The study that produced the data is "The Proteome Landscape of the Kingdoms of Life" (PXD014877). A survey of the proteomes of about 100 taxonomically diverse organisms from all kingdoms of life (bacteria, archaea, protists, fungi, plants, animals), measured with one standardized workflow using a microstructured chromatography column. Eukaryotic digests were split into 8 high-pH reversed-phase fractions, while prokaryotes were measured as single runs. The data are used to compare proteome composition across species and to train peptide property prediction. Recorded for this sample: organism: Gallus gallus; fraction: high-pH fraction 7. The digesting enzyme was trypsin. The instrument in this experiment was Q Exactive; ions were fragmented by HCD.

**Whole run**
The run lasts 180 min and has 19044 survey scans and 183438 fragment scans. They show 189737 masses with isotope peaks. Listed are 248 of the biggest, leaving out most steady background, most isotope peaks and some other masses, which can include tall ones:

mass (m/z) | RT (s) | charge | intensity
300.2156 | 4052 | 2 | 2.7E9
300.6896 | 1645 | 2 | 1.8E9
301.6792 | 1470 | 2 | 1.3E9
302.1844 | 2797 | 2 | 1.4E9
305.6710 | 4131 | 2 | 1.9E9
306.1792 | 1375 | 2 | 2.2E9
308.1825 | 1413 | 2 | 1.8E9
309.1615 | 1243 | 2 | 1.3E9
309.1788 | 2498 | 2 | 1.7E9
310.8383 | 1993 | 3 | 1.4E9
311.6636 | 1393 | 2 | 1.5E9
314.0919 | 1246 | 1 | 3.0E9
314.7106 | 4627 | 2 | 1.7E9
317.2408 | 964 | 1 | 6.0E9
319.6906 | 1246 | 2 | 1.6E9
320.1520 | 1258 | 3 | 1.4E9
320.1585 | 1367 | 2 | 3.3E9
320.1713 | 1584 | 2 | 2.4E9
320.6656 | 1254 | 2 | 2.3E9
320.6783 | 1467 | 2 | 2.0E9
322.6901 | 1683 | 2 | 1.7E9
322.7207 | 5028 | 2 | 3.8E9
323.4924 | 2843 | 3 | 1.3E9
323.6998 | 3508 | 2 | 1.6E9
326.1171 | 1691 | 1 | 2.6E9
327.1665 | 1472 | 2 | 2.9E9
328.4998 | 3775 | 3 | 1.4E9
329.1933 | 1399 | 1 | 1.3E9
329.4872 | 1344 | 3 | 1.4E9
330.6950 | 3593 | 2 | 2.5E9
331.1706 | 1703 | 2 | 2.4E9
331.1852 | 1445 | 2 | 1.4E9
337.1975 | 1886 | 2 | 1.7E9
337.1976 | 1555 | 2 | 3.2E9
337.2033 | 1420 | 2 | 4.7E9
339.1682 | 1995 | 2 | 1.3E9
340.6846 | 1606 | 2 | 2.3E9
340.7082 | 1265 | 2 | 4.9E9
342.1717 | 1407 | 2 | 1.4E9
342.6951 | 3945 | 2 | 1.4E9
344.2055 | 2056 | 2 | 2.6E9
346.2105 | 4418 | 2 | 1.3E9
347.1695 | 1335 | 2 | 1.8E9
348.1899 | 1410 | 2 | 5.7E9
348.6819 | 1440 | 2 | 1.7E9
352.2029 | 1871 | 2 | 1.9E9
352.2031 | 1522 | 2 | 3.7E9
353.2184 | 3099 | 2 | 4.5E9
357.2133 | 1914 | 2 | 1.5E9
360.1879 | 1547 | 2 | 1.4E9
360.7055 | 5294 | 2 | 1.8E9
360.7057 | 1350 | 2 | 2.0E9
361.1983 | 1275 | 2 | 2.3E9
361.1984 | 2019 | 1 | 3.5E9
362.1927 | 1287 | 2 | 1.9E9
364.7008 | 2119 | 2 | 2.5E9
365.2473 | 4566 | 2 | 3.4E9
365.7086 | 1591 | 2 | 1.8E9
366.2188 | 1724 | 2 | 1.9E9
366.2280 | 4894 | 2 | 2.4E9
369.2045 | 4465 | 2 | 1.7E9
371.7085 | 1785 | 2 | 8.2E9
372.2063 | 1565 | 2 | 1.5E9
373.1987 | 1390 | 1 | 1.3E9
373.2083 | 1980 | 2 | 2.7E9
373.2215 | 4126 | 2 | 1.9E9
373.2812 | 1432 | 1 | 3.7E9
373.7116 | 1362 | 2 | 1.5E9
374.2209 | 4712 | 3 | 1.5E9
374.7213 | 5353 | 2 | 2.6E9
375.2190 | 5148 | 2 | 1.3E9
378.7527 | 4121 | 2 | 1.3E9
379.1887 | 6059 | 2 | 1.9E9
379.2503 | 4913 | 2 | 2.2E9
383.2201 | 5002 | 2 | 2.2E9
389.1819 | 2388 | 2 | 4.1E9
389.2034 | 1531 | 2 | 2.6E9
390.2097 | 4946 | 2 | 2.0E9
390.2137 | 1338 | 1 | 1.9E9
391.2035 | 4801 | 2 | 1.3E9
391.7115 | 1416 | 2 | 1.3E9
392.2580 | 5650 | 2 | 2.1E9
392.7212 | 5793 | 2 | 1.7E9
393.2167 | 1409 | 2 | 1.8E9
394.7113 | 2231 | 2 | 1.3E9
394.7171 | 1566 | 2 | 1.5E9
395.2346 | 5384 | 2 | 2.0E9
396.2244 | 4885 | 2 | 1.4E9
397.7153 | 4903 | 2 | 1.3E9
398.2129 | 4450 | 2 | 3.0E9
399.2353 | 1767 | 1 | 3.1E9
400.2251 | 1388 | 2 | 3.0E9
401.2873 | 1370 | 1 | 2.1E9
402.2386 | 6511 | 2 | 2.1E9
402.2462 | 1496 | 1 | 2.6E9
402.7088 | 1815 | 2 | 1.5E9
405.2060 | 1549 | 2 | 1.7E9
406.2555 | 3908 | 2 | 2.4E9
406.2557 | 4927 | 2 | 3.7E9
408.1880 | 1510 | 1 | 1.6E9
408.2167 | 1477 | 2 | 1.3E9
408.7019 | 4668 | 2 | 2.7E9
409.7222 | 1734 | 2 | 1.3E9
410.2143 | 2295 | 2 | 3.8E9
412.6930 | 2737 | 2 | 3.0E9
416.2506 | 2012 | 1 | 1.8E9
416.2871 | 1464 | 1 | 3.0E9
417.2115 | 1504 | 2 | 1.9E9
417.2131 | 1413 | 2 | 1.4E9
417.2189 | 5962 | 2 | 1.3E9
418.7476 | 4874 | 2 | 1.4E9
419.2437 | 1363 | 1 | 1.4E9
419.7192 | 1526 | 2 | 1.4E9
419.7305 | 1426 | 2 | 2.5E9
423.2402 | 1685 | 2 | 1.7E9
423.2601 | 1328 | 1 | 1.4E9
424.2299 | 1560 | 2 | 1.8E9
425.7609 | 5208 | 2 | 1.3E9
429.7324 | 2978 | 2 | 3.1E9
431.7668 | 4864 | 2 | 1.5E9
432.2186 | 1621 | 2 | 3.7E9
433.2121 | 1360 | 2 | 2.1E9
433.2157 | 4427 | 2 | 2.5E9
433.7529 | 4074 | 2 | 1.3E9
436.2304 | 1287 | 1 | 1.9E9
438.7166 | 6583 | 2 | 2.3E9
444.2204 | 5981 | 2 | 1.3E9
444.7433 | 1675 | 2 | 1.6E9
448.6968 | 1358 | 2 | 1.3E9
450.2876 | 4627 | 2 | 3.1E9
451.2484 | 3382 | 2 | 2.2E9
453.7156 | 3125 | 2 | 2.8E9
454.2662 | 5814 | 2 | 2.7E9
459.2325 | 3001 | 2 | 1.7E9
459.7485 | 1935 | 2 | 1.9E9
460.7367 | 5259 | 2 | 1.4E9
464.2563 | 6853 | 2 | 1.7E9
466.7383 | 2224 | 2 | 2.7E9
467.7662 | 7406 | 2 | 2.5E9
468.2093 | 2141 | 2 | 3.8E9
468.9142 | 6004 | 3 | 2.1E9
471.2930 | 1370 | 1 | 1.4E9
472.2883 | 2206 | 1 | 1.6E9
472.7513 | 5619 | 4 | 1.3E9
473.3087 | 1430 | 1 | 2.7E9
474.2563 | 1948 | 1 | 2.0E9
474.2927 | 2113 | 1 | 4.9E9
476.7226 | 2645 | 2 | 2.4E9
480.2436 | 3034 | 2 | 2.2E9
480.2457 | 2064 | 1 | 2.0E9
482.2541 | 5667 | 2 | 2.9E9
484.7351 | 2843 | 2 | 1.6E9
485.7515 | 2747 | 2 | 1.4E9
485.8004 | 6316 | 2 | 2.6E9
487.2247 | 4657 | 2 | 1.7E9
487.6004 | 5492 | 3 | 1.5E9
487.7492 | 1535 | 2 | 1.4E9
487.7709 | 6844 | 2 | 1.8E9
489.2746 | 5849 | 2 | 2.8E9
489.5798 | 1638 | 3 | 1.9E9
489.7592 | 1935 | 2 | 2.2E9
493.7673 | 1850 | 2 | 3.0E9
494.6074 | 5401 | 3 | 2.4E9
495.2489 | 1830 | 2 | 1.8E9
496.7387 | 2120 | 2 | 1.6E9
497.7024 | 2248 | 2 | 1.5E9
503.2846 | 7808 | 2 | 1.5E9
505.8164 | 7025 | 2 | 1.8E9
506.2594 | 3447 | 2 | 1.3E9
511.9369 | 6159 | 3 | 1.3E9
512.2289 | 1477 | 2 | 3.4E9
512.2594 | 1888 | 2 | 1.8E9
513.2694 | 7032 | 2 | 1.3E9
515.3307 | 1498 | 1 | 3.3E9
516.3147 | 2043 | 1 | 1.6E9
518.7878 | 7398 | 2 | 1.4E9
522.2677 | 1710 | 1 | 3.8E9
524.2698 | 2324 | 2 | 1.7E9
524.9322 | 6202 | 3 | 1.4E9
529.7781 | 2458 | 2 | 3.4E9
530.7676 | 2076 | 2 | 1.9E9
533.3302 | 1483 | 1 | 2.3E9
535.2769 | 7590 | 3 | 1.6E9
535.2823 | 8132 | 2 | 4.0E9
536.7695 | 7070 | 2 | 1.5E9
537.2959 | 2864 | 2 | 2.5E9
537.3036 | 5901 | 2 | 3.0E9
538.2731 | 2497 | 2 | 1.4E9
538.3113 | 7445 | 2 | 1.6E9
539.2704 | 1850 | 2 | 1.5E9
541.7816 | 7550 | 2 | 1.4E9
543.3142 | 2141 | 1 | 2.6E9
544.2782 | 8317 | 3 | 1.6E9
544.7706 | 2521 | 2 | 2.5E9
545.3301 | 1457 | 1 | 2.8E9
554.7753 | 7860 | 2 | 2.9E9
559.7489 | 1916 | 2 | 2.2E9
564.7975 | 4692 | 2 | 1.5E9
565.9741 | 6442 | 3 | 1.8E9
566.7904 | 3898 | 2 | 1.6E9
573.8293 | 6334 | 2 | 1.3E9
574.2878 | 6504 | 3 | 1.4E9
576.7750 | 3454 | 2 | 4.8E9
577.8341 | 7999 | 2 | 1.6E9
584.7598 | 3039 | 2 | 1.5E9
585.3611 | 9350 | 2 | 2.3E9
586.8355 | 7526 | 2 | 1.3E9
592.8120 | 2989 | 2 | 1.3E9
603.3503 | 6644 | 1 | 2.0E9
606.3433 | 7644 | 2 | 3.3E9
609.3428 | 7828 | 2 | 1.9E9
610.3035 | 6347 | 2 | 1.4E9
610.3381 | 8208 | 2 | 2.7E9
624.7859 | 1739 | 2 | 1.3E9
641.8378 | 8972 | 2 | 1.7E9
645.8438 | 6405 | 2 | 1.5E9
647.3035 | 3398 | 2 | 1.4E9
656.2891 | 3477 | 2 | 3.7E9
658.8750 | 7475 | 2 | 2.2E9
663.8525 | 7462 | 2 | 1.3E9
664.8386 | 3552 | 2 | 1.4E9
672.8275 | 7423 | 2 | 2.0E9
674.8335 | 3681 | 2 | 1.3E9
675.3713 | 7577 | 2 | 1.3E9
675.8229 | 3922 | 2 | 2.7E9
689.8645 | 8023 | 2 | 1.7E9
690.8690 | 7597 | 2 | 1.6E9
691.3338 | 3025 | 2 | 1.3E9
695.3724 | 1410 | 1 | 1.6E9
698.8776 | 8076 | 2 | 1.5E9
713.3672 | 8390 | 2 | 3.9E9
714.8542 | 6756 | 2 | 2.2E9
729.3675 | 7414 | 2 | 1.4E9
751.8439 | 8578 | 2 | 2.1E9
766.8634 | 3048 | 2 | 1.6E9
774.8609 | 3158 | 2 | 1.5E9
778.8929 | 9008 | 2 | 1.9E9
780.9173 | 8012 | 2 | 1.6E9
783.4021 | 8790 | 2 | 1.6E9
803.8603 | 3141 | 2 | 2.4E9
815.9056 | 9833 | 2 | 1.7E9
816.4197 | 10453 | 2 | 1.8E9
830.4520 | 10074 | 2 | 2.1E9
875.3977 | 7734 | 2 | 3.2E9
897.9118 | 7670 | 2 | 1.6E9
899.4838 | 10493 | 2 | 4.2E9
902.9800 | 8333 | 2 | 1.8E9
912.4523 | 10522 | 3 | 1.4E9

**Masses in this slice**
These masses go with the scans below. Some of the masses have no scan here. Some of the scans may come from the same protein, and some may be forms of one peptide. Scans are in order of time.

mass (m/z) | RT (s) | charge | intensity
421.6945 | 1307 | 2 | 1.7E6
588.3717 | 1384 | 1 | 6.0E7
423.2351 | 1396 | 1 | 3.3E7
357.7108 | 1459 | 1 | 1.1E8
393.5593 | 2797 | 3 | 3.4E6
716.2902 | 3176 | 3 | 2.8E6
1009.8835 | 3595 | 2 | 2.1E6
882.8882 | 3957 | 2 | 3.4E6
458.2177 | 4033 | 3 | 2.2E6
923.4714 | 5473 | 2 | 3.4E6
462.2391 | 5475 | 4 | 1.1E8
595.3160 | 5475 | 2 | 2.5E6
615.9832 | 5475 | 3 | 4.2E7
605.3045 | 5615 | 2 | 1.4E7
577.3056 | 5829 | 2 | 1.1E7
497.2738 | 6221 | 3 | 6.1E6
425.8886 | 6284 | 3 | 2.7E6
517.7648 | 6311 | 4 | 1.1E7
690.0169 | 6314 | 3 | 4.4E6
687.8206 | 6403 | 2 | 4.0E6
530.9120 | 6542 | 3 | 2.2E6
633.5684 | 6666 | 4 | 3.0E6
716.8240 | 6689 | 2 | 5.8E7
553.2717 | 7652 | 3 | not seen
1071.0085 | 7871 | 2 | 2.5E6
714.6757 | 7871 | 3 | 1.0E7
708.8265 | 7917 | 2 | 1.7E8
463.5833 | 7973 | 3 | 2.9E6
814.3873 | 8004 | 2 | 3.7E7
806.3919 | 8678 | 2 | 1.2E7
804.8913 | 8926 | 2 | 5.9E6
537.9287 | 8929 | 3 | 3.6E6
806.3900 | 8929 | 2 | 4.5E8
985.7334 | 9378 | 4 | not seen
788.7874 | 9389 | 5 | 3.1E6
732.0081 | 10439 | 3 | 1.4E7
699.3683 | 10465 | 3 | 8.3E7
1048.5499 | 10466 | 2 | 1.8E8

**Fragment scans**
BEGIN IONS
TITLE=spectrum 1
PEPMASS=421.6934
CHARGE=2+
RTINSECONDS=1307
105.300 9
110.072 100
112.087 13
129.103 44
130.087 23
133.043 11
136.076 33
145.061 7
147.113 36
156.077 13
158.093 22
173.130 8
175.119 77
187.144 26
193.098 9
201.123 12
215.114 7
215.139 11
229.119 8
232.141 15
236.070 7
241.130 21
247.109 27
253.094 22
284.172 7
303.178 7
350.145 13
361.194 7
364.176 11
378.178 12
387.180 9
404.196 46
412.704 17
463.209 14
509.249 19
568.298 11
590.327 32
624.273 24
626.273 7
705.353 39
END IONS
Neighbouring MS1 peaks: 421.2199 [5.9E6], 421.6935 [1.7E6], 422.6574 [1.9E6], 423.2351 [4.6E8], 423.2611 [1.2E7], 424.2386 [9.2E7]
Call: no reliable match

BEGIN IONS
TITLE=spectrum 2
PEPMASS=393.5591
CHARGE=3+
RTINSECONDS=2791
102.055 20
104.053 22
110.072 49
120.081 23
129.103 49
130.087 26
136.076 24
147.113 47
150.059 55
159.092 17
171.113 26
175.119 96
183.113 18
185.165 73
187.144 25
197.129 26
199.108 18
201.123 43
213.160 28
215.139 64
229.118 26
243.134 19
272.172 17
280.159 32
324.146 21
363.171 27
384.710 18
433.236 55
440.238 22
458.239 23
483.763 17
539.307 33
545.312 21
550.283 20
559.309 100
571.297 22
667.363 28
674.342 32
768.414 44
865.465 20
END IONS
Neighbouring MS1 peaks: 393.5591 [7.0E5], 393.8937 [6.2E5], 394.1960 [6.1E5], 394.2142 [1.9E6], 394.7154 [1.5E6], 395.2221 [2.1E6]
Call: VLTPTQVQHR, very high
From: Phosphatidylethanolamine-binding protein 1 (PEBP1, A0A8V0ZTA5)
Peaks accounted for: y1 at 175.119, a2 at 185.165, y7++ at 433.236, immonium H at 110.072, y6 at 768.414, y4 at 539.307, y5 at 667.363, b2 at 213.160, y3 at 440.238, y7 at 865.465, y6++ at 384.710, y8++ at 483.763

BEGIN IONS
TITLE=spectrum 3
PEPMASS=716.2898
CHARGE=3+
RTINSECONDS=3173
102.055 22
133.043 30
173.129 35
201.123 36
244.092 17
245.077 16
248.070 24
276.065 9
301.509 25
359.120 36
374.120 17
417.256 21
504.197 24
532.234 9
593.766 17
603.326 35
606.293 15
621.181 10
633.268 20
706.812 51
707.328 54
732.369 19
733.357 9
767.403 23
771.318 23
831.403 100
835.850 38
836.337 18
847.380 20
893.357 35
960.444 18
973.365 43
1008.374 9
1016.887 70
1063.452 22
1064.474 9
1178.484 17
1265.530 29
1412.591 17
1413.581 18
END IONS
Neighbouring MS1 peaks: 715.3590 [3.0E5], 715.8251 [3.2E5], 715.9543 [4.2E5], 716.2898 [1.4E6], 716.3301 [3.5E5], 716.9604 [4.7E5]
Call: ISC[+57.0215]DEEFSDSEDEGEGGRK as its M+1 isotope, very high
From: Histone deacetylase 1 (HDAC1, P56517)
Peaks accounted for: y18++ at 1016.887, y13++ at 706.812, y17++ at 973.365, y15++ at 835.850, b2 at 201.123, a2 at 173.129, y6 at 603.326, y16++ at 893.357, immonium C(cam) at 133.043, y12 at 1265.530, internal SC[+57.0215] at 248.070, y14++ at 771.318, y10 at 1063.452, immonium E at 102.055, y4 at 417.256, y12++ at 633.268, y8 at 847.380, y7 at 732.369, y11 at 1178.484, internal DEE at 374.120, internal GEG at 244.092, y13 at 1412.591, internal DE at 245.077, internal C[+57.0215]D at 276.065, y10++ at 532.234, y18-NH3++ at 1008.374

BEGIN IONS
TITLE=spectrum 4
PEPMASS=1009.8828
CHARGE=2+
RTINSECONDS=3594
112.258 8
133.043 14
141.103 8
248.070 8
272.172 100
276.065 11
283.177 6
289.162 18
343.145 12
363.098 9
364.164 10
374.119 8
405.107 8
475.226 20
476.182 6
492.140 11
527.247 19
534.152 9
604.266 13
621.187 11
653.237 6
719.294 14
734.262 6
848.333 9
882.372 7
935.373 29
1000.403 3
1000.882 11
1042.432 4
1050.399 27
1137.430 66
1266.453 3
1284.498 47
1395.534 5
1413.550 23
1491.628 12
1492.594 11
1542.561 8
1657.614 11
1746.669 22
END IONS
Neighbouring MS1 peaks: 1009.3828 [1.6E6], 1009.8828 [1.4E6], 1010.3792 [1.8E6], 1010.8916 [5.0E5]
Call: ISC[+57.0215]DEEFSDSEDEGEGGR as its M+1 isotope, very high
From: Histone deacetylase 1 (HDAC1, P56517)
Peaks accounted for: y11 at 1137.430, y12 at 1284.498, y9 at 935.373, y10 at 1050.399, y13 at 1413.550, y5 at 475.226, y3 at 289.162, y7 at 719.294, immonium C(cam) at 133.043, y6 at 604.266, b3-H2O at 343.145, internal C[+57.0215]D at 276.065, p-NH3++ at 1000.882, internal SC[+57.0215]DE at 492.140, y15 at 1657.614, internal C[+57.0215]DEE at 534.152, internal SC[+57.0215]D at 363.098, y8 at 848.333, internal C[+57.0215]DE at 405.107, internal DEE at 374.119, internal SC[+57.0215] at 248.070, b4 at 476.182, b6 at 734.262, y13-H2O at 1395.534

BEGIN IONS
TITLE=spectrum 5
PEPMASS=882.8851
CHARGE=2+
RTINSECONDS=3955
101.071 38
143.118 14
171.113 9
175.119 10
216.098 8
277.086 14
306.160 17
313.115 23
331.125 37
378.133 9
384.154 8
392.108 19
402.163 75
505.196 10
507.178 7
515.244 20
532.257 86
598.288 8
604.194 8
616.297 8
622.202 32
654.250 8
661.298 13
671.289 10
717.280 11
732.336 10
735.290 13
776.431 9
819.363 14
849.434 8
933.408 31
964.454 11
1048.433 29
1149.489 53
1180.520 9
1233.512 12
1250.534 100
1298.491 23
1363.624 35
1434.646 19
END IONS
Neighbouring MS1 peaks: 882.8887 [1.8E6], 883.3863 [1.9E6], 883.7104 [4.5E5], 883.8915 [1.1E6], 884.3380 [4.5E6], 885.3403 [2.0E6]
Call: DSQALTTDNSAEPEMR, very high
From: RING-type E3 ubiquitin transferase (RNF169, A0A8V0X3U0)
Peaks accounted for: y11 at 1250.534, y4 at 532.257, b4 at 402.163, y10 at 1149.489, immonium Q at 101.071, b3 at 331.125, y12 at 1363.624, y8 at 933.408, y9 at 1048.433, b3-H2O at 313.115, b5 at 515.244, y13 at 1434.646, y2 at 306.160, y7 at 819.363, y5 at 661.298, b12 at 1233.512, y6 at 732.336, y1 at 175.119, b6 at 616.297, internal SQ at 216.098, b4-H2O at 384.154, b6-H2O at 598.288

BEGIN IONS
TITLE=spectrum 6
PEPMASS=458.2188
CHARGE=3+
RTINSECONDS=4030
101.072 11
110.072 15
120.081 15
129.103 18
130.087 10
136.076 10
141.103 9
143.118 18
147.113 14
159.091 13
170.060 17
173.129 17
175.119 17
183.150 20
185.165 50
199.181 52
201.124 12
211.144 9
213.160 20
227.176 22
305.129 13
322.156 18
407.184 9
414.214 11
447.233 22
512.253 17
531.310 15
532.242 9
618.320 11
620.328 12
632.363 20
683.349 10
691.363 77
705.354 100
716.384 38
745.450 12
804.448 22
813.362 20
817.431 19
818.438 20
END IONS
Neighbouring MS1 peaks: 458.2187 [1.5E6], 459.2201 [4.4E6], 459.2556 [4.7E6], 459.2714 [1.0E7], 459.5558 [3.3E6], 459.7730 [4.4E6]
Call: WYPLSGHGGNER, high
From: RAS protein activator like 3 (RASAL3, A0A8V0XAM2)
Peaks accounted for: y8 at 813.362, a2 at 322.156, y10++ at 512.253, y1 at 175.119, immonium H at 110.072, immonium W at 159.091, immonium Y at 136.076, y8++ at 407.184

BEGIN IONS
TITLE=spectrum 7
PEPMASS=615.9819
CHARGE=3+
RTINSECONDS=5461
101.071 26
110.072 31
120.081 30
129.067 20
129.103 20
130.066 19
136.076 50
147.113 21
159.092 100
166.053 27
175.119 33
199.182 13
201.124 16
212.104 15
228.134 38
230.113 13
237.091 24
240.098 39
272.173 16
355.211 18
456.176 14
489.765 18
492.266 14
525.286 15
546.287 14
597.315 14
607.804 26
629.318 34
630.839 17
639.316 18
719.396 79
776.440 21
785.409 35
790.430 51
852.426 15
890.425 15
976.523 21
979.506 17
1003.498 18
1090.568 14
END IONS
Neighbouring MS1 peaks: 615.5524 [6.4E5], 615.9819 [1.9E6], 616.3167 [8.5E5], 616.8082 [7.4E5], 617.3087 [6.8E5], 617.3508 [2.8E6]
Call: QQTDIAVNWAGGLHHAK, very high
From: Histone deacetylase 1 (HDAC1, P56517)
Peaks accounted for: immonium W at 159.092, y7 at 719.396, y8 at 790.430, b2-NH3 at 240.098, internal GGL at 228.134, immonium H at 110.072, a1 at 101.071, y9 at 976.523, y1 at 147.113, y1-H2O at 129.103, internal AG at 129.067, b6-H2O at 639.316, y3 at 355.211, y12++ at 630.839, y2-NH3 at 201.124, b8-H2O at 852.426, internal QT-H2O at 212.104, b4-NH3 at 456.176, y10 at 1090.568, y4 at 492.266, internal QT at 230.113

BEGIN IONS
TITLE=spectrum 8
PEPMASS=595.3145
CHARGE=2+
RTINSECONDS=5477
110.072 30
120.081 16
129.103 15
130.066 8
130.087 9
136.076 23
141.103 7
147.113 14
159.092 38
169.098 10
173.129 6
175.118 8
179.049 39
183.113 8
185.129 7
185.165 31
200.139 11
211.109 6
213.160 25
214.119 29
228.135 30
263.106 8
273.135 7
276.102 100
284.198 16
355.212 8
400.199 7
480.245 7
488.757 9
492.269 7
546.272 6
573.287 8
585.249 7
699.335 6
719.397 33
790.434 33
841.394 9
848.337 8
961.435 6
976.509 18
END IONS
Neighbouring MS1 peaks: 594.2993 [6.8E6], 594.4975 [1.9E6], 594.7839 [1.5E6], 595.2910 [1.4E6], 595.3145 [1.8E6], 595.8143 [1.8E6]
Relative to scan 7, the neutral mass is about 656.31 Da lighter. The two peak together, so the shorter may have broken off the longer in the ion source. Recurring here: scan 7's y1, y3, y4, y7, y8 and y9.
Call: VNWAGGLHHAK, very high
From: Histone deacetylase 1 (HDAC1, P56517) (or a close relative)
Peaks accounted for: immonium W at 159.092, y8 at 790.434, y7 at 719.397, immonium H at 110.072, internal GGL at 228.135, b2 at 214.119, y9 at 976.509, y1-H2O at 129.103, y1 at 147.113, y2-H2O at 200.139, y9++ at 488.757, y1-NH3 at 130.087, y3 at 355.212, b3 at 400.199, y9-NH3++ at 480.245, y4 at 492.269

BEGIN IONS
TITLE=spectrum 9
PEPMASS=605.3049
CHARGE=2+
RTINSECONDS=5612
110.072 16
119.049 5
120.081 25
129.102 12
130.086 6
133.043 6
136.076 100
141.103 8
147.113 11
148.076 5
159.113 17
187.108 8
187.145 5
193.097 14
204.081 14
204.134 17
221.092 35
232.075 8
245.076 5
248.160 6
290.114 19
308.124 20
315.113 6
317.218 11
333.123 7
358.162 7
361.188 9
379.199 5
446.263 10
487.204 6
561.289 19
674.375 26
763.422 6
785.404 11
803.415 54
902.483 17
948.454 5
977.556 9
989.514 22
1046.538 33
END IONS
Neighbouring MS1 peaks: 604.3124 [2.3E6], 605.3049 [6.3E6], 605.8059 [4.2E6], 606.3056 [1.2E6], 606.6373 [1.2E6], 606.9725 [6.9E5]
Call: YGSVEIDELGK, very high
From: Phosphatidylethanolamine-binding protein 1 (PEBP1, A0A8V0ZTA5)
Peaks accounted for: immonium Y at 136.076, y7 at 803.415, b2 at 221.092, y10 at 1046.538, y6 at 674.375, y9 at 989.514, b3 at 308.124, b3-H2O at 290.114, y5 at 561.289, y8 at 902.483, y2 at 204.134, a2 at 193.097, y1-H2O at 129.102, y7-H2O at 785.404, y3 at 317.218, y1 at 147.113, y4 at 446.263, y2-NH3 at 187.108, internal EID at 358.162, y1-NH3 at 130.086, internal EIDE at 487.204, internal DE at 245.076

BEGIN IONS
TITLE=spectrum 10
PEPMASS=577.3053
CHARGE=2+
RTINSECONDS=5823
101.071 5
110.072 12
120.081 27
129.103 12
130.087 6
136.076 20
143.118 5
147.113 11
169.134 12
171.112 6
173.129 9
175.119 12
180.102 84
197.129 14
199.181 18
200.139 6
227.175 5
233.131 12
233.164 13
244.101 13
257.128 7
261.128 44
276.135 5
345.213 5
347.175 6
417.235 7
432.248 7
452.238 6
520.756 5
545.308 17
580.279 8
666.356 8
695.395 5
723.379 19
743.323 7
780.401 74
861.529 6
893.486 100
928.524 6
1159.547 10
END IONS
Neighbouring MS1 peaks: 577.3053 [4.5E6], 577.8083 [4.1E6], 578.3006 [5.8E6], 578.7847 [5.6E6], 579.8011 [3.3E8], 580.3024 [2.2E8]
Call: LM[+15.9949]LGGGGYTIR, very high
From: Histone deacetylase 1 (HDAC1, P56517) (or a close relative)
Peaks accounted for: y9 at 893.486, y8 at 780.401, b2 at 261.128, immonium Y at 136.076, y7 at 723.379, p-CH4SO++ at 545.308, b2-CH4SO at 197.129, a2 at 233.131, y1 at 175.119, y6 at 666.356, internal LG at 171.112, internal LG-CO at 143.118

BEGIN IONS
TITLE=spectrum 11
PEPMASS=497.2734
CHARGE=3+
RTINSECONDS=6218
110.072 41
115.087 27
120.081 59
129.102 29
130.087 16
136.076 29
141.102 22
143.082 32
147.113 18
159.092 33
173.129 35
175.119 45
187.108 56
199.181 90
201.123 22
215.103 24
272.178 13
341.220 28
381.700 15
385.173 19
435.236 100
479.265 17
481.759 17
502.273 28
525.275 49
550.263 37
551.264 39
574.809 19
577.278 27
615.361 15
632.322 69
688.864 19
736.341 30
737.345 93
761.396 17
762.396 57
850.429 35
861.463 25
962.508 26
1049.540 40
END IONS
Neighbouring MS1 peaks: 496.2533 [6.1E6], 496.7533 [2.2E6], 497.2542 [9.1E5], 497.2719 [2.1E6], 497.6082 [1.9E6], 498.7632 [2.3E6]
Call: IIDVSTVK[+57.0215]ELC[+57.0215]R, high
From: Oligoribonuclease, mitochondrial (REXO2, A0A1L1RK74)
Peaks accounted for: a2 at 199.181, y10++ at 632.322, y5 at 762.396, y8++ at 525.275, y1 at 175.119, y8 at 1049.540, y4 at 577.278, y7 at 962.508, y6 at 861.463, y9++ at 574.809, y11++ at 688.864, y7++ at 481.759, y5++ at 381.700

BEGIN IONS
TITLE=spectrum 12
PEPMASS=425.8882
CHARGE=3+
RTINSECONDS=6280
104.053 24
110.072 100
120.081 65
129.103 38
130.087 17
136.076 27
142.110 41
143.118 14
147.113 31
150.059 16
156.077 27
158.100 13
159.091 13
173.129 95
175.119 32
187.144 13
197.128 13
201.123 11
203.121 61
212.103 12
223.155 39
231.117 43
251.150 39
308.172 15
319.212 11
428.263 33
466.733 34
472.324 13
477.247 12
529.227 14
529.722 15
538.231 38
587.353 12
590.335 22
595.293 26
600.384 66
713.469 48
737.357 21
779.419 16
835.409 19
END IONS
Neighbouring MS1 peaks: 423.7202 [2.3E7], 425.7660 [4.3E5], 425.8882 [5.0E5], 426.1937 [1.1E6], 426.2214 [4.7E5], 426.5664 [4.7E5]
Call: MVIPGGIDVHTH, low / MVLPGGIDVHTH, very low
The sequence fits with Ile and with Leu.
From: Dihydropyrimidinase like 3 (DPYSL3, A0A1D5PZ51), if the peptide is right
Fragments explained for the first candidate: immonium H at 110.072, a2 at 203.121, b2 at 231.117, y9++ at 466.733, y1 at 156.077, immonium M at 104.053, y8 at 835.409, internal PGG at 212.103

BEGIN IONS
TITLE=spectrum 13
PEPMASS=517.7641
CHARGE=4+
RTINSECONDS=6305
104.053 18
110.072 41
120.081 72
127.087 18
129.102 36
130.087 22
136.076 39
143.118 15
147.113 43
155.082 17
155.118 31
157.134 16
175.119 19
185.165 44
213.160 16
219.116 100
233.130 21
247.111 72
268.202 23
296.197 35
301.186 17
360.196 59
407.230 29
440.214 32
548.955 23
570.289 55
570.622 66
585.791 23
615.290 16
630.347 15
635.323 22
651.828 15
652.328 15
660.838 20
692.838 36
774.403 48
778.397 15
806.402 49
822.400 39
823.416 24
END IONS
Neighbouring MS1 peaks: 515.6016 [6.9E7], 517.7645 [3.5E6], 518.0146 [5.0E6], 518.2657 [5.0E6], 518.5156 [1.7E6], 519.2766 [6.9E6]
Call: M[+15.9949]VIPGGIDVHTHLQM[+15.9949]PYK, high
From: Dihydropyrimidinase like 3 (DPYSL3, A0A1D5PZ51)
Peaks accounted for: a2 at 219.116, b2 at 247.111, y15+++ isotope at 570.622, b3 at 360.196, y15+++ at 570.289, y14++ at 806.402, y14-CH4SO++ at 774.403, internal VI-CO at 185.165, y1 at 147.113, immonium H at 110.072, b15-H2O++ at 822.400, immonium Y at 136.076, y1-H2O at 129.102, y11++ at 692.838, b3-CH4SO at 296.197, internal PGGID at 440.214, y3 at 407.230, y9++ at 585.791, y10++ at 635.323, y1-NH3 at 130.087, y11-CH4SO++ at 660.838, immonium M at 104.053, internal PG-CO at 127.087, internal PG at 155.082, internal VI at 213.160

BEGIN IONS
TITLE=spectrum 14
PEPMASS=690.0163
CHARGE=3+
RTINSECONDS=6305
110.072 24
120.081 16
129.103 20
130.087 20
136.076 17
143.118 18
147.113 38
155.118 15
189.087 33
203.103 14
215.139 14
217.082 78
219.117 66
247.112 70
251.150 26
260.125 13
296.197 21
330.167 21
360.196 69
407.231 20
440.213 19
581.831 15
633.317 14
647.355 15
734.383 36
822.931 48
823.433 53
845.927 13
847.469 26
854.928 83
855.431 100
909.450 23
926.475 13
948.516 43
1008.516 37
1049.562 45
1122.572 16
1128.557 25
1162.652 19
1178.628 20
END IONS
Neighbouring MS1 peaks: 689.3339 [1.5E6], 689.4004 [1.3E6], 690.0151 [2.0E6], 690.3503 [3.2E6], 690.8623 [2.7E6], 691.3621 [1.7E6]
The same neutral mass as scan 13, at another charge and at about the same time. Shared peaks include scan 13's b2, b3, y1 and y3.
Call: M[+15.9949]VIPGGIDVHTHLQM[+15.9949]PYK, low
From: Dihydropyrimidinase like 3 (DPYSL3, A0A1D5PZ51), if the peptide is right
Peaks accounted for: y15++ isotope at 855.431, y15++ at 854.928, b2 at 247.112, b3 at 360.196, a2 at 219.117, y15-CH4SO++ isotope at 823.433, y15-CH4SO++ at 822.931, y1 at 147.113, immonium H at 110.072, b3-CH4SO at 296.197, y1-H2O at 129.103, y3 at 407.231, y1-NH3 at 130.087, internal PGGID at 440.213, immonium Y at 136.076, y15-H2O++ at 845.927
Further peaks fit a co-eluting peptide: TTGIVETHFTFK (2+), giving b2 at 203.103, b3 at 260.125, y7 at 909.450, y8 at 1008.516, y10 at 1178.628

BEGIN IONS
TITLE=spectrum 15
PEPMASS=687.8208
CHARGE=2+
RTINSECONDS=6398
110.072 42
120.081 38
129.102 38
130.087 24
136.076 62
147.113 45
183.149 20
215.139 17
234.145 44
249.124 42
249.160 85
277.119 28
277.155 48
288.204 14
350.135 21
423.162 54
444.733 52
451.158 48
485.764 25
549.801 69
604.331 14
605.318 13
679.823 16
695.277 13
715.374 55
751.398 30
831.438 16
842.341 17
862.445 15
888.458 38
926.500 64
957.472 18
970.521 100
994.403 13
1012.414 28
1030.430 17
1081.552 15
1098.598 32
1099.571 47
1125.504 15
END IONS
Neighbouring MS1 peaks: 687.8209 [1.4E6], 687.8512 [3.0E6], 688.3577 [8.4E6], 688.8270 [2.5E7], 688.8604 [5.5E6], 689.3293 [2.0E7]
Call: YGEYFPGTGDLR, moderate
From: Histone deacetylase 1 (HDAC1, P56517) (or a close relative), if the peptide is right
Peaks accounted for: immonium Y at 136.076, y7 at 715.374, immonium F at 120.081, b3 at 350.135, y8 at 862.445, y2 at 288.204
Further peaks fit a co-eluting peptide: FEPIHFVASAEK (2+), giving y1 at 147.113, b2 at 277.119, y6 at 604.331, y7 at 751.398, y8 at 888.458, y10 at 1098.598

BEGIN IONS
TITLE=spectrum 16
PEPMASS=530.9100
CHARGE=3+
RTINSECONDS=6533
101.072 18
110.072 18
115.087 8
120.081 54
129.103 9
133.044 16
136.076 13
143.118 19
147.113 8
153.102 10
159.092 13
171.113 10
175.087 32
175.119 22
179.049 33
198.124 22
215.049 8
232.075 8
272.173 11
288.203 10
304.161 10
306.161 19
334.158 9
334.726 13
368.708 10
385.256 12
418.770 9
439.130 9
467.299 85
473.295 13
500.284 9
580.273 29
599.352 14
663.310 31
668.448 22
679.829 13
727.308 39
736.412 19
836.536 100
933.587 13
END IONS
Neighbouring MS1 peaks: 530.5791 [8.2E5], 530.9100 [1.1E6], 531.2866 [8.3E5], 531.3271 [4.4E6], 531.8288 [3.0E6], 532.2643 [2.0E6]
Call: AC[+57.0215]C[+57.0215]DYALHVDIPR as its M+1 isotope, very high
From: Dihydropyrimidinase like 3 (DPYSL3, A0A1D5PZ51)
Peaks accounted for: y1 at 175.119, y6 at 736.412, immonium H at 110.072, immonium C(cam) at 133.044, y5 at 599.352, immonium Y at 136.076, y11++ at 679.829, y3 at 385.256, y2 at 272.173, y6++ at 368.708, y4 at 500.284, b2 at 232.075

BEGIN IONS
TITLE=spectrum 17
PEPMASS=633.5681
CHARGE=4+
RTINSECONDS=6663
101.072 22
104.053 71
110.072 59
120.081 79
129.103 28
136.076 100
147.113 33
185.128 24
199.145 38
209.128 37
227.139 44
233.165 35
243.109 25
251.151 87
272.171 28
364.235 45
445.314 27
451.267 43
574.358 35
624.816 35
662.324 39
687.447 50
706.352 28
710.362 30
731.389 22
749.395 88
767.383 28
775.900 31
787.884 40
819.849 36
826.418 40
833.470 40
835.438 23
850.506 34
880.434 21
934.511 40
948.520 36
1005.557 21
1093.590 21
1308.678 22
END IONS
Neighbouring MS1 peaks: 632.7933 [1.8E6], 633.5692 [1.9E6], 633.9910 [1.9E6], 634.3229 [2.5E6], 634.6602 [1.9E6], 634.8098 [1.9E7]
Call: LHISPSNMTNQNTNEYLEK[+57.0215]IK, moderate
From: Histone deacetylase 1 (HDAC1, P56517), if the peptide is right
Peaks accounted for: immonium Y at 136.076, b7 at 749.395, b2 at 251.151, immonium M at 104.053, immonium H at 110.072, y5 at 687.447, b3 at 364.235, b4 at 451.267, y6-NH3 at 833.470, y13++ at 826.418, y4 at 574.358, y6 at 850.506, y1 at 147.113, y12++ at 775.900, y11-NH3++ at 710.362, y12-NH3++ at 767.383, y1-H2O at 129.103, y3 at 445.314, internal NQ at 243.109, immonium Q at 101.072, y10 at 1308.678, b7-H2O at 731.389, b8 at 880.434, y8 at 1093.590

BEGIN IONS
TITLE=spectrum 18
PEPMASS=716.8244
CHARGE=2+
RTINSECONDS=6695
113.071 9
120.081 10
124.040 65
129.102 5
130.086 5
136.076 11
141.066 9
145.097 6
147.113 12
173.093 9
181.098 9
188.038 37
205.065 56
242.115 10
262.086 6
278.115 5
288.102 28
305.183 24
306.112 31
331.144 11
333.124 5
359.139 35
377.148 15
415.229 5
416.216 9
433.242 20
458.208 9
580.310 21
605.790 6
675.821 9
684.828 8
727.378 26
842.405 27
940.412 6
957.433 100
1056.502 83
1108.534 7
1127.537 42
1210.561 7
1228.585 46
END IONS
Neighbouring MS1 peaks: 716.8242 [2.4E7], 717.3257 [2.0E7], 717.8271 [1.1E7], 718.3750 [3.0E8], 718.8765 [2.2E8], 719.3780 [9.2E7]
Call: GM[+15.9949]TAVDDFFQGTK, very high
From: Dihydropyrimidinase like 3 (DPYSL3, A0A1D5PZ51)
Peaks accounted for: y8 at 957.433, y9 at 1056.502, b2 at 205.065, y11 at 1228.585, y10 at 1127.537, b4-H2O at 359.139, b3 at 306.112, b3-H2O at 288.102, y7 at 842.405, y6 at 727.378, y3 at 305.183, y5 at 580.310, y4 at 433.242, b4 at 377.148, y1 at 147.113, b3-CH4SO at 242.115, immonium F at 120.081, b2-CH4SO at 141.066, internal TA at 173.093, b5-H2O at 458.208, y4-NH3 at 416.216, p-CH4SO++ at 684.828, internal TA-CO at 145.097, y11-H2O++ at 605.790, y8-NH3 at 940.412, y4-H2O at 415.229, y1-H2O at 129.102, a3 at 278.115, y1-NH3 at 130.086

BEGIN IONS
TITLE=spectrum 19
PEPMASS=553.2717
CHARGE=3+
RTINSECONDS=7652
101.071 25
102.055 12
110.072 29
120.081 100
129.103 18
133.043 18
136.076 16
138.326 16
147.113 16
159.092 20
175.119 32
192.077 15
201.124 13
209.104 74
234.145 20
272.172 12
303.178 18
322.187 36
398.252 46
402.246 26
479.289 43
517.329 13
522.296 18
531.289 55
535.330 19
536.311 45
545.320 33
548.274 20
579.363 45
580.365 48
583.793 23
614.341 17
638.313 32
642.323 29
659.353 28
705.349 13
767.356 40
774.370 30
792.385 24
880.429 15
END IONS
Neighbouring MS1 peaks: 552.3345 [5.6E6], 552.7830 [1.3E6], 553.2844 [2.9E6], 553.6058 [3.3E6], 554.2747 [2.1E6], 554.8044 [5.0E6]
Call: R[+14.0157]GGLFC[+57.0215]SVEGAFESK, high
From: Dihydropyrimidinase like 3 (DPYSL3, A0A1D5PZ51)
Peaks accounted for: immonium F at 120.081, b4 at 398.252, y7 at 767.356, b5 at 545.320, y6 at 638.313, b7-H2O at 774.370, b7 at 792.385, y2 at 234.145, y1-H2O at 129.103, immonium C(cam) at 133.043, y1 at 147.113, a5 at 517.329, b6 at 705.349, immonium E at 102.055

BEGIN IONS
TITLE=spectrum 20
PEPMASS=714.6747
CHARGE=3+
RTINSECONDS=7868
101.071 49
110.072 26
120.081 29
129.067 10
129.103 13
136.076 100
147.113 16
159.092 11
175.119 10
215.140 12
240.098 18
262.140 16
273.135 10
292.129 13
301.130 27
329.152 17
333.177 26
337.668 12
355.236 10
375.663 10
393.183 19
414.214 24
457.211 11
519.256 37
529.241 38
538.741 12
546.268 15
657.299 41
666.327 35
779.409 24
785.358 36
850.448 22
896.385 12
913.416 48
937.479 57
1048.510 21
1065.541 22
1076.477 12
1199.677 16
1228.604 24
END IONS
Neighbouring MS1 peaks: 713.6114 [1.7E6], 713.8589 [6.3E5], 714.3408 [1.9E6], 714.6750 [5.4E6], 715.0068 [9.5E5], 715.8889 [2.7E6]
Call: HYIDQQQYQSALFWADK as its M+1 isotope, very high
From: Cell division cycle 16 (CDC16, A0A8V0YG13)
Peaks accounted for: immonium Y at 136.076, y8 at 937.479, immonium Q at 101.071, b7 at 913.416, b5 at 657.299, b4 at 529.241, y4 at 519.256, b6 at 785.358, y5 at 666.327, immonium F at 120.081, b2 at 301.130, y3 at 333.177, immonium H at 110.072, y6 at 779.409, b3 at 414.214, y10 at 1228.604, y7 at 850.448, y9 at 1065.541, y9-NH3 at 1048.510, b6++ at 393.183, b5++ at 329.152, y2 at 262.140, y1 at 147.113, internal QY at 292.129, y1-H2O at 129.103, b8++ at 538.741, b7-NH3 at 896.385, b8 at 1076.477, immonium W at 159.092, b7++ at 457.211, a2 at 273.135

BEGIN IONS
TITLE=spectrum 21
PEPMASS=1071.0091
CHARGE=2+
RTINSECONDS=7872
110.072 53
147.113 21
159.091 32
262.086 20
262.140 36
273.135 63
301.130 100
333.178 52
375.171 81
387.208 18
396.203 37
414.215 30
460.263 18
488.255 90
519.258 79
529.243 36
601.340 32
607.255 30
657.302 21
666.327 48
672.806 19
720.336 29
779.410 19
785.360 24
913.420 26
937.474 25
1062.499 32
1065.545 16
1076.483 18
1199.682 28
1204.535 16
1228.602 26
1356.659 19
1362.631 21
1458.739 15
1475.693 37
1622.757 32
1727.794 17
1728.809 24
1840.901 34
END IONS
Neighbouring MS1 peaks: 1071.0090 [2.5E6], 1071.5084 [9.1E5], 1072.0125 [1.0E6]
Call: HYIDQQQYQSALFWADK, very high
From: Cell division cycle 16 (CDC16, A0A8V0YG13)
Peaks accounted for: b2 at 301.130, y4 at 519.258, a2 at 273.135, immonium H at 110.072, y3 at 333.178, y5 at 666.327, b12 at 1475.693, b3-H2O at 396.203, y2 at 262.140, b4 at 529.243, y15 at 1840.901, b13 at 1622.757, p-NH3++ at 1062.499, immonium W at 159.091, b3 at 414.215, b7 at 913.420, y10 at 1228.602, y8 at 937.474, y14 isotope at 1728.809, b6 at 785.360, y1 at 147.113, b5 at 657.302, y11 at 1356.659, y6 at 779.410, b11-H2O++ at 672.806, b8 at 1076.483, y14 at 1727.794, y9 at 1065.545, b9 at 1204.535

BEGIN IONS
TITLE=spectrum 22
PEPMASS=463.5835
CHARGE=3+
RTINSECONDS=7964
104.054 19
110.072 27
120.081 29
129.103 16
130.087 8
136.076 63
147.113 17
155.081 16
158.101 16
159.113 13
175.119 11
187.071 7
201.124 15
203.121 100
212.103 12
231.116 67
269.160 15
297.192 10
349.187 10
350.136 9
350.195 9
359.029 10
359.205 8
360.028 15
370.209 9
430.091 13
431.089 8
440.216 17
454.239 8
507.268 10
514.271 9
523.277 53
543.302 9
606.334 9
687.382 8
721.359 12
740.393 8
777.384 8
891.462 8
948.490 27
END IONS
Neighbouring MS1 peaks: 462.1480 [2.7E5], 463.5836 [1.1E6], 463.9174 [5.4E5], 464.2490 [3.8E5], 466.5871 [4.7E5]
Call: MVIPGGIDVHTHL, very high
From: Dihydropyrimidinase like 3 (DPYSL3, A0A1D5PZ51)
Peaks accounted for: a2 at 203.121, b2 at 231.116, y10++ at 523.277, y9 at 948.490, immonium H at 110.072, immonium M at 104.054, internal PGGID at 440.216, internal PG at 155.081, y2 at 269.160, y6 at 721.359, internal PGG at 212.103, y4 at 507.268, y10+++ at 349.187, y3 at 370.209, y5 at 606.334, y10-H2O++ at 514.271, y8 at 891.462

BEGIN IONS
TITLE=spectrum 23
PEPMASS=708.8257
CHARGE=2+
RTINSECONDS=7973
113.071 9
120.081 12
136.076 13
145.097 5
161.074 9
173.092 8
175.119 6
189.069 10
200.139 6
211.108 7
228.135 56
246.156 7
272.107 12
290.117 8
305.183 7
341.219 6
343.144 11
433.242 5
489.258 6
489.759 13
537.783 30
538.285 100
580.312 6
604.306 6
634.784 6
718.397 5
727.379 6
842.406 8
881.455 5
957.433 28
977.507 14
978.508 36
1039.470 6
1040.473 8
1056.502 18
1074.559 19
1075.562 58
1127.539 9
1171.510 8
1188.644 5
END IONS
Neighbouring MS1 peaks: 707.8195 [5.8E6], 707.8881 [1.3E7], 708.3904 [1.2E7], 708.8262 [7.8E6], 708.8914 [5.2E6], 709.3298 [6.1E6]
Compared with scan 18, this peptide measures about 16.00 Da lighter. The peaks in common include that scan's y3, y4, y5, y6, y7, y8, y9 and y10. Shifted by that mass: that scan's b2 to 189.069, b3 to 290.117.
Call: GMTAVDDFFQGTK, very high
From: Dihydropyrimidinase like 3 (DPYSL3, A0A1D5PZ51)
Peaks accounted for: y8 at 957.433, y9 at 1056.502, b3-H2O at 272.107, immonium F at 120.081, b4-H2O at 343.144, b2 at 189.069, a2 at 161.074, y10 at 1127.539, b3 at 290.117, y9-NH3 isotope at 1040.473, y7 at 842.406, y3 at 305.183, y9-NH3 at 1039.470, y5 at 580.312, y6 at 727.379, y4 at 433.242

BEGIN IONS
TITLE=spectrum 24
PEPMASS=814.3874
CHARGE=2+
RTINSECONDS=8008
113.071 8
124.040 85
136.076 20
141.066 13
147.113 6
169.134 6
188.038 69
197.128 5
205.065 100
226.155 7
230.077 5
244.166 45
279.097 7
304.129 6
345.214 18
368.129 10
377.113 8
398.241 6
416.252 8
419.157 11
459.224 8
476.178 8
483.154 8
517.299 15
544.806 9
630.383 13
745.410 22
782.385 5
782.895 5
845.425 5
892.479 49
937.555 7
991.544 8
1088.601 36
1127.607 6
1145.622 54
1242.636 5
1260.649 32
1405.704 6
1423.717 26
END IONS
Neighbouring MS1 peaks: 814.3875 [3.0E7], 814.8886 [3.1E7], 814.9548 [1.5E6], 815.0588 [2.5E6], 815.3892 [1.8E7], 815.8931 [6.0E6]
Call: GM[+15.9949]YDGPVFDLTATPK, very high
From: Dihydropyrimidinase like 3 (DPYSL3, A0A1D5PZ51)
Peaks accounted for: b2 at 205.065, y11 at 1145.622, y8 at 892.479, y2 at 244.166, y10 at 1088.601, y12 at 1260.649, y13 at 1423.717, y7 at 745.410, immonium Y at 136.076, y3 at 345.214, y5 at 517.299, b2-CH4SO at 141.066, y6 at 630.383, b4-CH4SO at 419.157, b3 at 368.129, y10++ at 544.806, internal PVFD at 459.224, y4 at 416.252, b5-CH4SO at 476.178, y9 at 991.544, b4 at 483.154, internal YD at 279.097, y2-H2O at 226.155, y1 at 147.113, b3-CH4SO at 304.129, y13-H2O at 1405.704, internal PV-CO at 169.134, y11-H2O at 1127.607, y4-H2O at 398.241, p-CH4SO++ at 782.385, internal PV at 197.128, y12-H2O at 1242.636

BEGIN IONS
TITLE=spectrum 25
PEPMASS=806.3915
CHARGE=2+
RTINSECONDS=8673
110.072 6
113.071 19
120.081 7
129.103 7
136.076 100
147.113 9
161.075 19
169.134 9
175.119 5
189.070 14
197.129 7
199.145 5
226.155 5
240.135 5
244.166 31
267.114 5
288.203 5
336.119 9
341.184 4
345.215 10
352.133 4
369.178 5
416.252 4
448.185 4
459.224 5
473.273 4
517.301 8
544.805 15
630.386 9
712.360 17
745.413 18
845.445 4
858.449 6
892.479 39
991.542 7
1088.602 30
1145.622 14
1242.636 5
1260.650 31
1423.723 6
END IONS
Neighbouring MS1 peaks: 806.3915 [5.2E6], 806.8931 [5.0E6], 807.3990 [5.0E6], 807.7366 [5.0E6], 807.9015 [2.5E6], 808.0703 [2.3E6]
Against scan 24, this peptide measures about 15.99 Da lighter. Recurring here: that scan's y7, y8, y9, y10, y10++, y11, y12 and y13. Shifted by that mass: that scan's b2 to 189.070, b3 to 352.133.
Call: GMYDGPVFDLTATPK, very high
From: Dihydropyrimidinase like 3 (DPYSL3, A0A1D5PZ51)
Peaks accounted for: immonium Y at 136.076, y8 at 892.479, y12 at 1260.650, y2 at 244.166, y10 at 1088.602, a2 at 161.075, y7 at 745.413, y13++ at 712.360, y10++ at 544.805, y11 at 1145.622, b2 at 189.070, y3 at 345.215, y1 at 147.113, y6 at 630.386, internal PV-CO at 169.134, internal YDG at 336.119, y5 at 517.301, y9 at 991.542, internal PV at 197.129, y1-H2O at 129.103, immonium F at 120.081, y13 at 1423.723, y12-H2O at 1242.636, y2-H2O at 226.155, internal DGPV at 369.178, internal PVFD at 459.224, y4 at 416.252, b3 at 352.133

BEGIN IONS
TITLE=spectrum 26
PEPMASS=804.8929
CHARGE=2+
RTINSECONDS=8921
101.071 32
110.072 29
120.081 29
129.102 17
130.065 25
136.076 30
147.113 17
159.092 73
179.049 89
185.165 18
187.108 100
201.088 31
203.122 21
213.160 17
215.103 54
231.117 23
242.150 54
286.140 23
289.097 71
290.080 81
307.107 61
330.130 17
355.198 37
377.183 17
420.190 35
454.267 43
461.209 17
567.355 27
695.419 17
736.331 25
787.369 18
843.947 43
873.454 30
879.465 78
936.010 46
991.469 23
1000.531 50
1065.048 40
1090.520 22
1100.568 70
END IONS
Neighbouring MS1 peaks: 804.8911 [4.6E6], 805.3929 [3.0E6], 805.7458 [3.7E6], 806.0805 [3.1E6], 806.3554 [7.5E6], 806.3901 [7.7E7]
Call: VMETFQPSAVVLQC[+57.0215], very high
From: Histone deacetylase 1 (HDAC1, P56517)
Peaks accounted for: y1 at 179.049, y2-NH3 at 290.080, y2-H2O at 289.097, y2 at 307.107, internal PSAVV at 454.267, internal PSAV at 355.198, y3 at 420.190, immonium Q at 101.071, y8 at 873.454, immonium F at 120.081, internal PSAVVL at 567.355, b6 at 736.331, b9 at 991.469, b2 at 231.117, b10 at 1090.520, a2 at 203.122, internal TFQ at 377.183, b4 at 461.209

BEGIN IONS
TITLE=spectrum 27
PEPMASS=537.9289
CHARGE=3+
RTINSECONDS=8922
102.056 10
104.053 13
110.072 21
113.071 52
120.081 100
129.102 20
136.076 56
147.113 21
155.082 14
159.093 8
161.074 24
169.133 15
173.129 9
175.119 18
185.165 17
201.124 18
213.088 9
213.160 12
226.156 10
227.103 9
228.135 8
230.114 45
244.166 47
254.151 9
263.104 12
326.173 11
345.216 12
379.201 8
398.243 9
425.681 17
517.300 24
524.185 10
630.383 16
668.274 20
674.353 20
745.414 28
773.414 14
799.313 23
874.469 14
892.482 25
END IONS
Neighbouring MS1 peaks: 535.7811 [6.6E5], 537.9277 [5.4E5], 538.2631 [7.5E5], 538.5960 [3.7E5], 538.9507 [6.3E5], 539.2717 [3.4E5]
The same neutral mass as scan 25, in a different charge state, but 4 min later. Shared peaks include that scan's y1, y2, y3, y5, y6, y7 and y8.
Call: GMYDGPVFDLTATPK, very high
From: Dihydropyrimidinase like 3 (DPYSL3, A0A1D5PZ51)
Peaks accounted for: immonium F at 120.081, immonium Y at 136.076, y2 at 244.166, y7 at 745.414, y8 at 892.482, y5 at 517.300, a2 at 161.074, y1 at 147.113, y1-H2O at 129.102, y6 at 630.383, internal GP at 155.082, y8-H2O at 874.469, immonium M at 104.053, internal FD at 263.104, y3 at 345.216, b5 at 524.185, y2-H2O at 226.156, internal GPV at 254.151, y4-H2O at 398.243

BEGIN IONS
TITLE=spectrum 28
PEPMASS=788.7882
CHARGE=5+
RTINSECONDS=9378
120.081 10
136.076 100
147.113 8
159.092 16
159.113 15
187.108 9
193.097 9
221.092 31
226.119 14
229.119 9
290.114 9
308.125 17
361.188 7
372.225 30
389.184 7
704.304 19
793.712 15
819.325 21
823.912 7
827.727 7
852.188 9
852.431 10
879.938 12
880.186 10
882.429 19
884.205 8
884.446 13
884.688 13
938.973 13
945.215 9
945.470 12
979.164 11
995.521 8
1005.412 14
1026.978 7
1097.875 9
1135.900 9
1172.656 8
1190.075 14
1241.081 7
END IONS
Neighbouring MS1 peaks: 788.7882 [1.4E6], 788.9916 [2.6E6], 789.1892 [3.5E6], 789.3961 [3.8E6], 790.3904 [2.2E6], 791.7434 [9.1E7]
Call: YGSVEIDELGK[+57.0215]VLTPTQVQHRPTSIEWDGC[+57.0215]DPQK, very low
From: Phosphatidylethanolamine-binding protein 1 (PEBP1, A0A8V0ZTA5), if the peptide is right
Peaks accounted for: immonium Y at 136.076, b2 at 221.092, y3 at 372.225, y7 at 819.325, y6 at 704.304, b3 at 308.125, immonium W at 159.092, y20+++ at 793.712, internal SV-CO at 159.113, y8 at 1005.412, internal PQ at 226.119, a2 at 193.097, b3-H2O at 290.114, internal SV at 187.108, internal VE at 229.119, y28+++ at 1097.875, y1 at 147.113, b4-H2O at 389.184, y17++ at 1026.978

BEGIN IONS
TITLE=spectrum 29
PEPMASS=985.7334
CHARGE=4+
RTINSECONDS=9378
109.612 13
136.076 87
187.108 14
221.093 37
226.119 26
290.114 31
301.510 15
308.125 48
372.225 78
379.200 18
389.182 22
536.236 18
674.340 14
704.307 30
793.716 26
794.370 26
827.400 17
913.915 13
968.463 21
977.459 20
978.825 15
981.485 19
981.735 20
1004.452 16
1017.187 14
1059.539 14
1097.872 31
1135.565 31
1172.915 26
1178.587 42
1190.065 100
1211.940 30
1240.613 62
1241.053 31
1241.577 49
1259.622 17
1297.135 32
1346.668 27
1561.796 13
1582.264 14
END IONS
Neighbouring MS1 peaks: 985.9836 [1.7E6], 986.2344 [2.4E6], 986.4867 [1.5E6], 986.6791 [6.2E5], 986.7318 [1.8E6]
Call: YGSVEIDELGK[+57.0215]VLTPTQVQHRPTSIEWDGC[+57.0215]DPQK, very low
From: Phosphatidylethanolamine-binding protein 1 (PEBP1, A0A8V0ZTA5), if the peptide is right
Peaks accounted for: y20++ at 1190.065, immonium Y at 136.076, y3 at 372.225, y32+++ at 1240.613, b3 at 308.125, y30+++ at 1178.587, b2 at 221.093, y22++ at 1297.135, y29+++ at 1135.565, b3-H2O at 290.114, y28+++ at 1097.872, y6 at 704.307, y23++ at 1346.668, internal PQ at 226.119, y20+++ at 793.716, b4-H2O at 389.182, y16++ at 977.459, p-NH3++++ isotope at 981.735, p-NH3++++ at 981.485, b5 at 536.236, y33+++ at 1259.622, y21+++ at 827.400, y25+++ at 978.825, b12++ at 674.340, internal SV at 187.108, y27+++ at 1059.539, b14 at 1561.796

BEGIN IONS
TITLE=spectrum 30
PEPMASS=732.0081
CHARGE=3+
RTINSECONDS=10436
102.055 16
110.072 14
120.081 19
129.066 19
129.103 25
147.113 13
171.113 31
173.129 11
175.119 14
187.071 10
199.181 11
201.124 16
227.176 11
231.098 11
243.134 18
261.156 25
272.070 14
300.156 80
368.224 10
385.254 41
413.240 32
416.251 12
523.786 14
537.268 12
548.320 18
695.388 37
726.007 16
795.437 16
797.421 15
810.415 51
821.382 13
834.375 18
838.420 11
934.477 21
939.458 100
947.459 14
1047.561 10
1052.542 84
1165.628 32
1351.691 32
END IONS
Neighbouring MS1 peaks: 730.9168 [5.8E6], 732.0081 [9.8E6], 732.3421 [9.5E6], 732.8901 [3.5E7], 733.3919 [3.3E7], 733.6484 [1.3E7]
Call: QC[+57.0215]TEEEQELLHFLFENK, high
From: Cell division cycle 16 (CDC16, A0A8V0YG13)
Peaks accounted for: y1-H2O at 129.103, y2 at 261.156, y7 at 934.477, immonium F at 120.081, immonium E at 102.055, p-H2O+++ at 726.007, y6 at 797.421, immonium H at 110.072, b2-NH3 at 272.070, y1 at 147.113, y4 at 537.268, y13++ at 838.420, y8 at 1047.561
Further peaks fit a co-eluting peptide: IGELLEDFYPIR (2+), giving b2 at 171.113, y1 at 175.119, b3 at 300.156, y3 at 385.254, b4 at 413.240, y4 at 548.320, y5 at 695.388, y6 at 810.415, y7 at 939.458, y8 at 1052.542, y9 at 1165.628, y11 at 1351.691

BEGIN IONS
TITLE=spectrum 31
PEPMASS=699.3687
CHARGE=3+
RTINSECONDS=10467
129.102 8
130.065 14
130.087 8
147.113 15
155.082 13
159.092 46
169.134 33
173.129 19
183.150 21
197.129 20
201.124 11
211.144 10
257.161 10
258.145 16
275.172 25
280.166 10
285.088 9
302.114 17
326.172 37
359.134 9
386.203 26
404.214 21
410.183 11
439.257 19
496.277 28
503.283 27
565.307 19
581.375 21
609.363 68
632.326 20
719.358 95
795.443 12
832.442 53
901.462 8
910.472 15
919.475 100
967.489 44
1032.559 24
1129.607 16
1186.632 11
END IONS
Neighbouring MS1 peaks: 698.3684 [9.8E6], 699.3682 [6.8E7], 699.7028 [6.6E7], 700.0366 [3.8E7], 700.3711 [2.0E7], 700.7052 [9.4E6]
Call: PVELGLWDGPLSLSEVEQK, very high
From: Phosphatidylethanolamine-binding protein 1 (PEBP1, A0A8V0ZTA5)
Peaks accounted for: y8 at 919.475, y6 at 719.358, b6 at 609.363, y7 at 832.442, immonium W at 159.092, b9 at 967.489, b3 at 326.172, a2 at 169.134, b5 at 496.277, y4 at 503.283, y3-H2O at 386.203, y2 at 275.172, y9 at 1032.559, internal PL-CO at 183.150, y3 at 404.214, y5 at 632.326, b2 at 197.129, y10++ at 565.307, internal LS-CO at 173.129, b4 at 439.257, internal WD at 302.114, y2-NH3 at 258.145, y10 at 1129.607, y1 at 147.113, b8 at 910.472, internal GP at 155.082, b7 at 795.443, y11 at 1186.632, internal LS at 201.124, y2-H2O at 257.161, internal PL at 211.144, internal WDG at 359.134, y1-NH3 at 130.087, y1-H2O at 129.102, y8-H2O at 901.462

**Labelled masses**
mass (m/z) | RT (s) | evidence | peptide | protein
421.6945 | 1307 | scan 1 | unlabelled | -
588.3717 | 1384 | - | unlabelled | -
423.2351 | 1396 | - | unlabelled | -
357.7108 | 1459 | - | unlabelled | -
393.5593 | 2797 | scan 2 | VLTPTQVQHR | PEBP1
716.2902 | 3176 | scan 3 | ISC[+57.0215]DEEFSDSEDEGEGGRK as its M+1 isotope | HDAC1
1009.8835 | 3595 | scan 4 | ISC[+57.0215]DEEFSDSEDEGEGGR as its M+1 isotope | HDAC1
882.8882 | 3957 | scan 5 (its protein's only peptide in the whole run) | DSQALTTDNSAEPEMR | RNF169 (rests on one peptide)
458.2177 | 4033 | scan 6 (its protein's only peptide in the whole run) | WYPLSGHGGNER | RASAL3 (rests on one peptide)
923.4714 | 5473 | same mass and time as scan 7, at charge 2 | QQTDIAVNWAGGLHHAK | HDAC1
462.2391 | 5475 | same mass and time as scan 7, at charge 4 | QQTDIAVNWAGGLHHAK | HDAC1
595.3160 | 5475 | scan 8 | VNWAGGLHHAK | HDAC1 (or a close relative)
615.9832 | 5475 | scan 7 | QQTDIAVNWAGGLHHAK | HDAC1
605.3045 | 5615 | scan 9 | YGSVEIDELGK | PEBP1
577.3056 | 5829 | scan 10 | LM[+15.9949]LGGGGYTIR | HDAC1 (or a close relative)
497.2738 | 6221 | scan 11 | IIDVSTVK[+57.0215]ELC[+57.0215]R | REXO2
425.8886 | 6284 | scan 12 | MVIPGGIDVHTH (only a guess) | DPYSL3, if the peptide is right
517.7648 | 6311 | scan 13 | M[+15.9949]VIPGGIDVHTHLQM[+15.9949]PYK | DPYSL3
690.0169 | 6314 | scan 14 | M[+15.9949]VIPGGIDVHTHLQM[+15.9949]PYK (uncertain) | DPYSL3, if the peptide is right
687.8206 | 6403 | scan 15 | YGEYFPGTGDLR (uncertain) | HDAC1 (or a close relative), if the peptide is right
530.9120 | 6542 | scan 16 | AC[+57.0215]C[+57.0215]DYALHVDIPR as its M+1 isotope | DPYSL3
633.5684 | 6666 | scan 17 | LHISPSNMTNQNTNEYLEK[+57.0215]IK (uncertain) | HDAC1, if the peptide is right
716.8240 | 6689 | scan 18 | GM[+15.9949]TAVDDFFQGTK | DPYSL3
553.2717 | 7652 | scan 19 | R[+14.0157]GGLFC[+57.0215]SVEGAFESK | DPYSL3
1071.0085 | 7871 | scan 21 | HYIDQQQYQSALFWADK | CDC16
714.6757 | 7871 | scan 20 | HYIDQQQYQSALFWADK as its M+1 isotope | CDC16
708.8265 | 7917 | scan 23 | GMTAVDDFFQGTK | DPYSL3
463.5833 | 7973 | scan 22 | MVIPGGIDVHTHL | DPYSL3
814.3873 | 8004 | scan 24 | GM[+15.9949]YDGPVFDLTATPK | DPYSL3
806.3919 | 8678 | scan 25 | GMYDGPVFDLTATPK | DPYSL3
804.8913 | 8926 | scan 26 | VMETFQPSAVVLQC[+57.0215] | HDAC1
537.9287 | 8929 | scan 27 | GMYDGPVFDLTATPK | DPYSL3
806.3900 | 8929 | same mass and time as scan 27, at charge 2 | GMYDGPVFDLTATPK | DPYSL3
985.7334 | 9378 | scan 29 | YGSVEIDELGK[+57.0215]VLTPTQVQHRPTSIEWDGC[+57.0215]DPQK (only a guess) | PEBP1, if the peptide is right
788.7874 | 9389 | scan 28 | YGSVEIDELGK[+57.0215]VLTPTQVQHRPTSIEWDGC[+57.0215]DPQK (only a guess) | PEBP1, if the peptide is right
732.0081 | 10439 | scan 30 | QC[+57.0215]TEEEQELLHFLFENK | CDC16
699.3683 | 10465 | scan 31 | PVELGLWDGPLSLSEVEQK | PEBP1
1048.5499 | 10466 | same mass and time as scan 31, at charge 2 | PVELGLWDGPLSLSEVEQK | PEBP1

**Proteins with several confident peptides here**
- Scans 2, 9 and 31: 3 peptides of Phosphatidylethanolamine-binding protein 1 (PEBP1, A0A8V0ZTA5). These scans cover residues 2-20 and 29-49 of its 187 residues. Scans 28 and 29 may belong here too.
- Scans 3, 4, 7, 8, 10 and 26: 6 peptides of Histone deacetylase 1 (HDAC1, P56517). These scans cover residues 127-143, 248-261, 296-306 and 414-432 of its 480 residues. 2 of the peptides could also come from a close relative. Scans 15 and 17 may belong here too.
- Scans 13, 16, 18, 19, 22, 23, 24, 25 and 27: 6 peptides of Dihydropyrimidinase like 3 (DPYSL3, A0A1D5PZ51). These scans cover residues 29-43, 148-178, 215-227 and 581-595 of its 654 residues. Scans 12 and 14 may belong here too.
- Scans 20, 21 and 30: 2 peptides of Cell division cycle 16 (CDC16, A0A8V0YG13). These scans cover residues 12-28 and 193-209 of its 622 residues.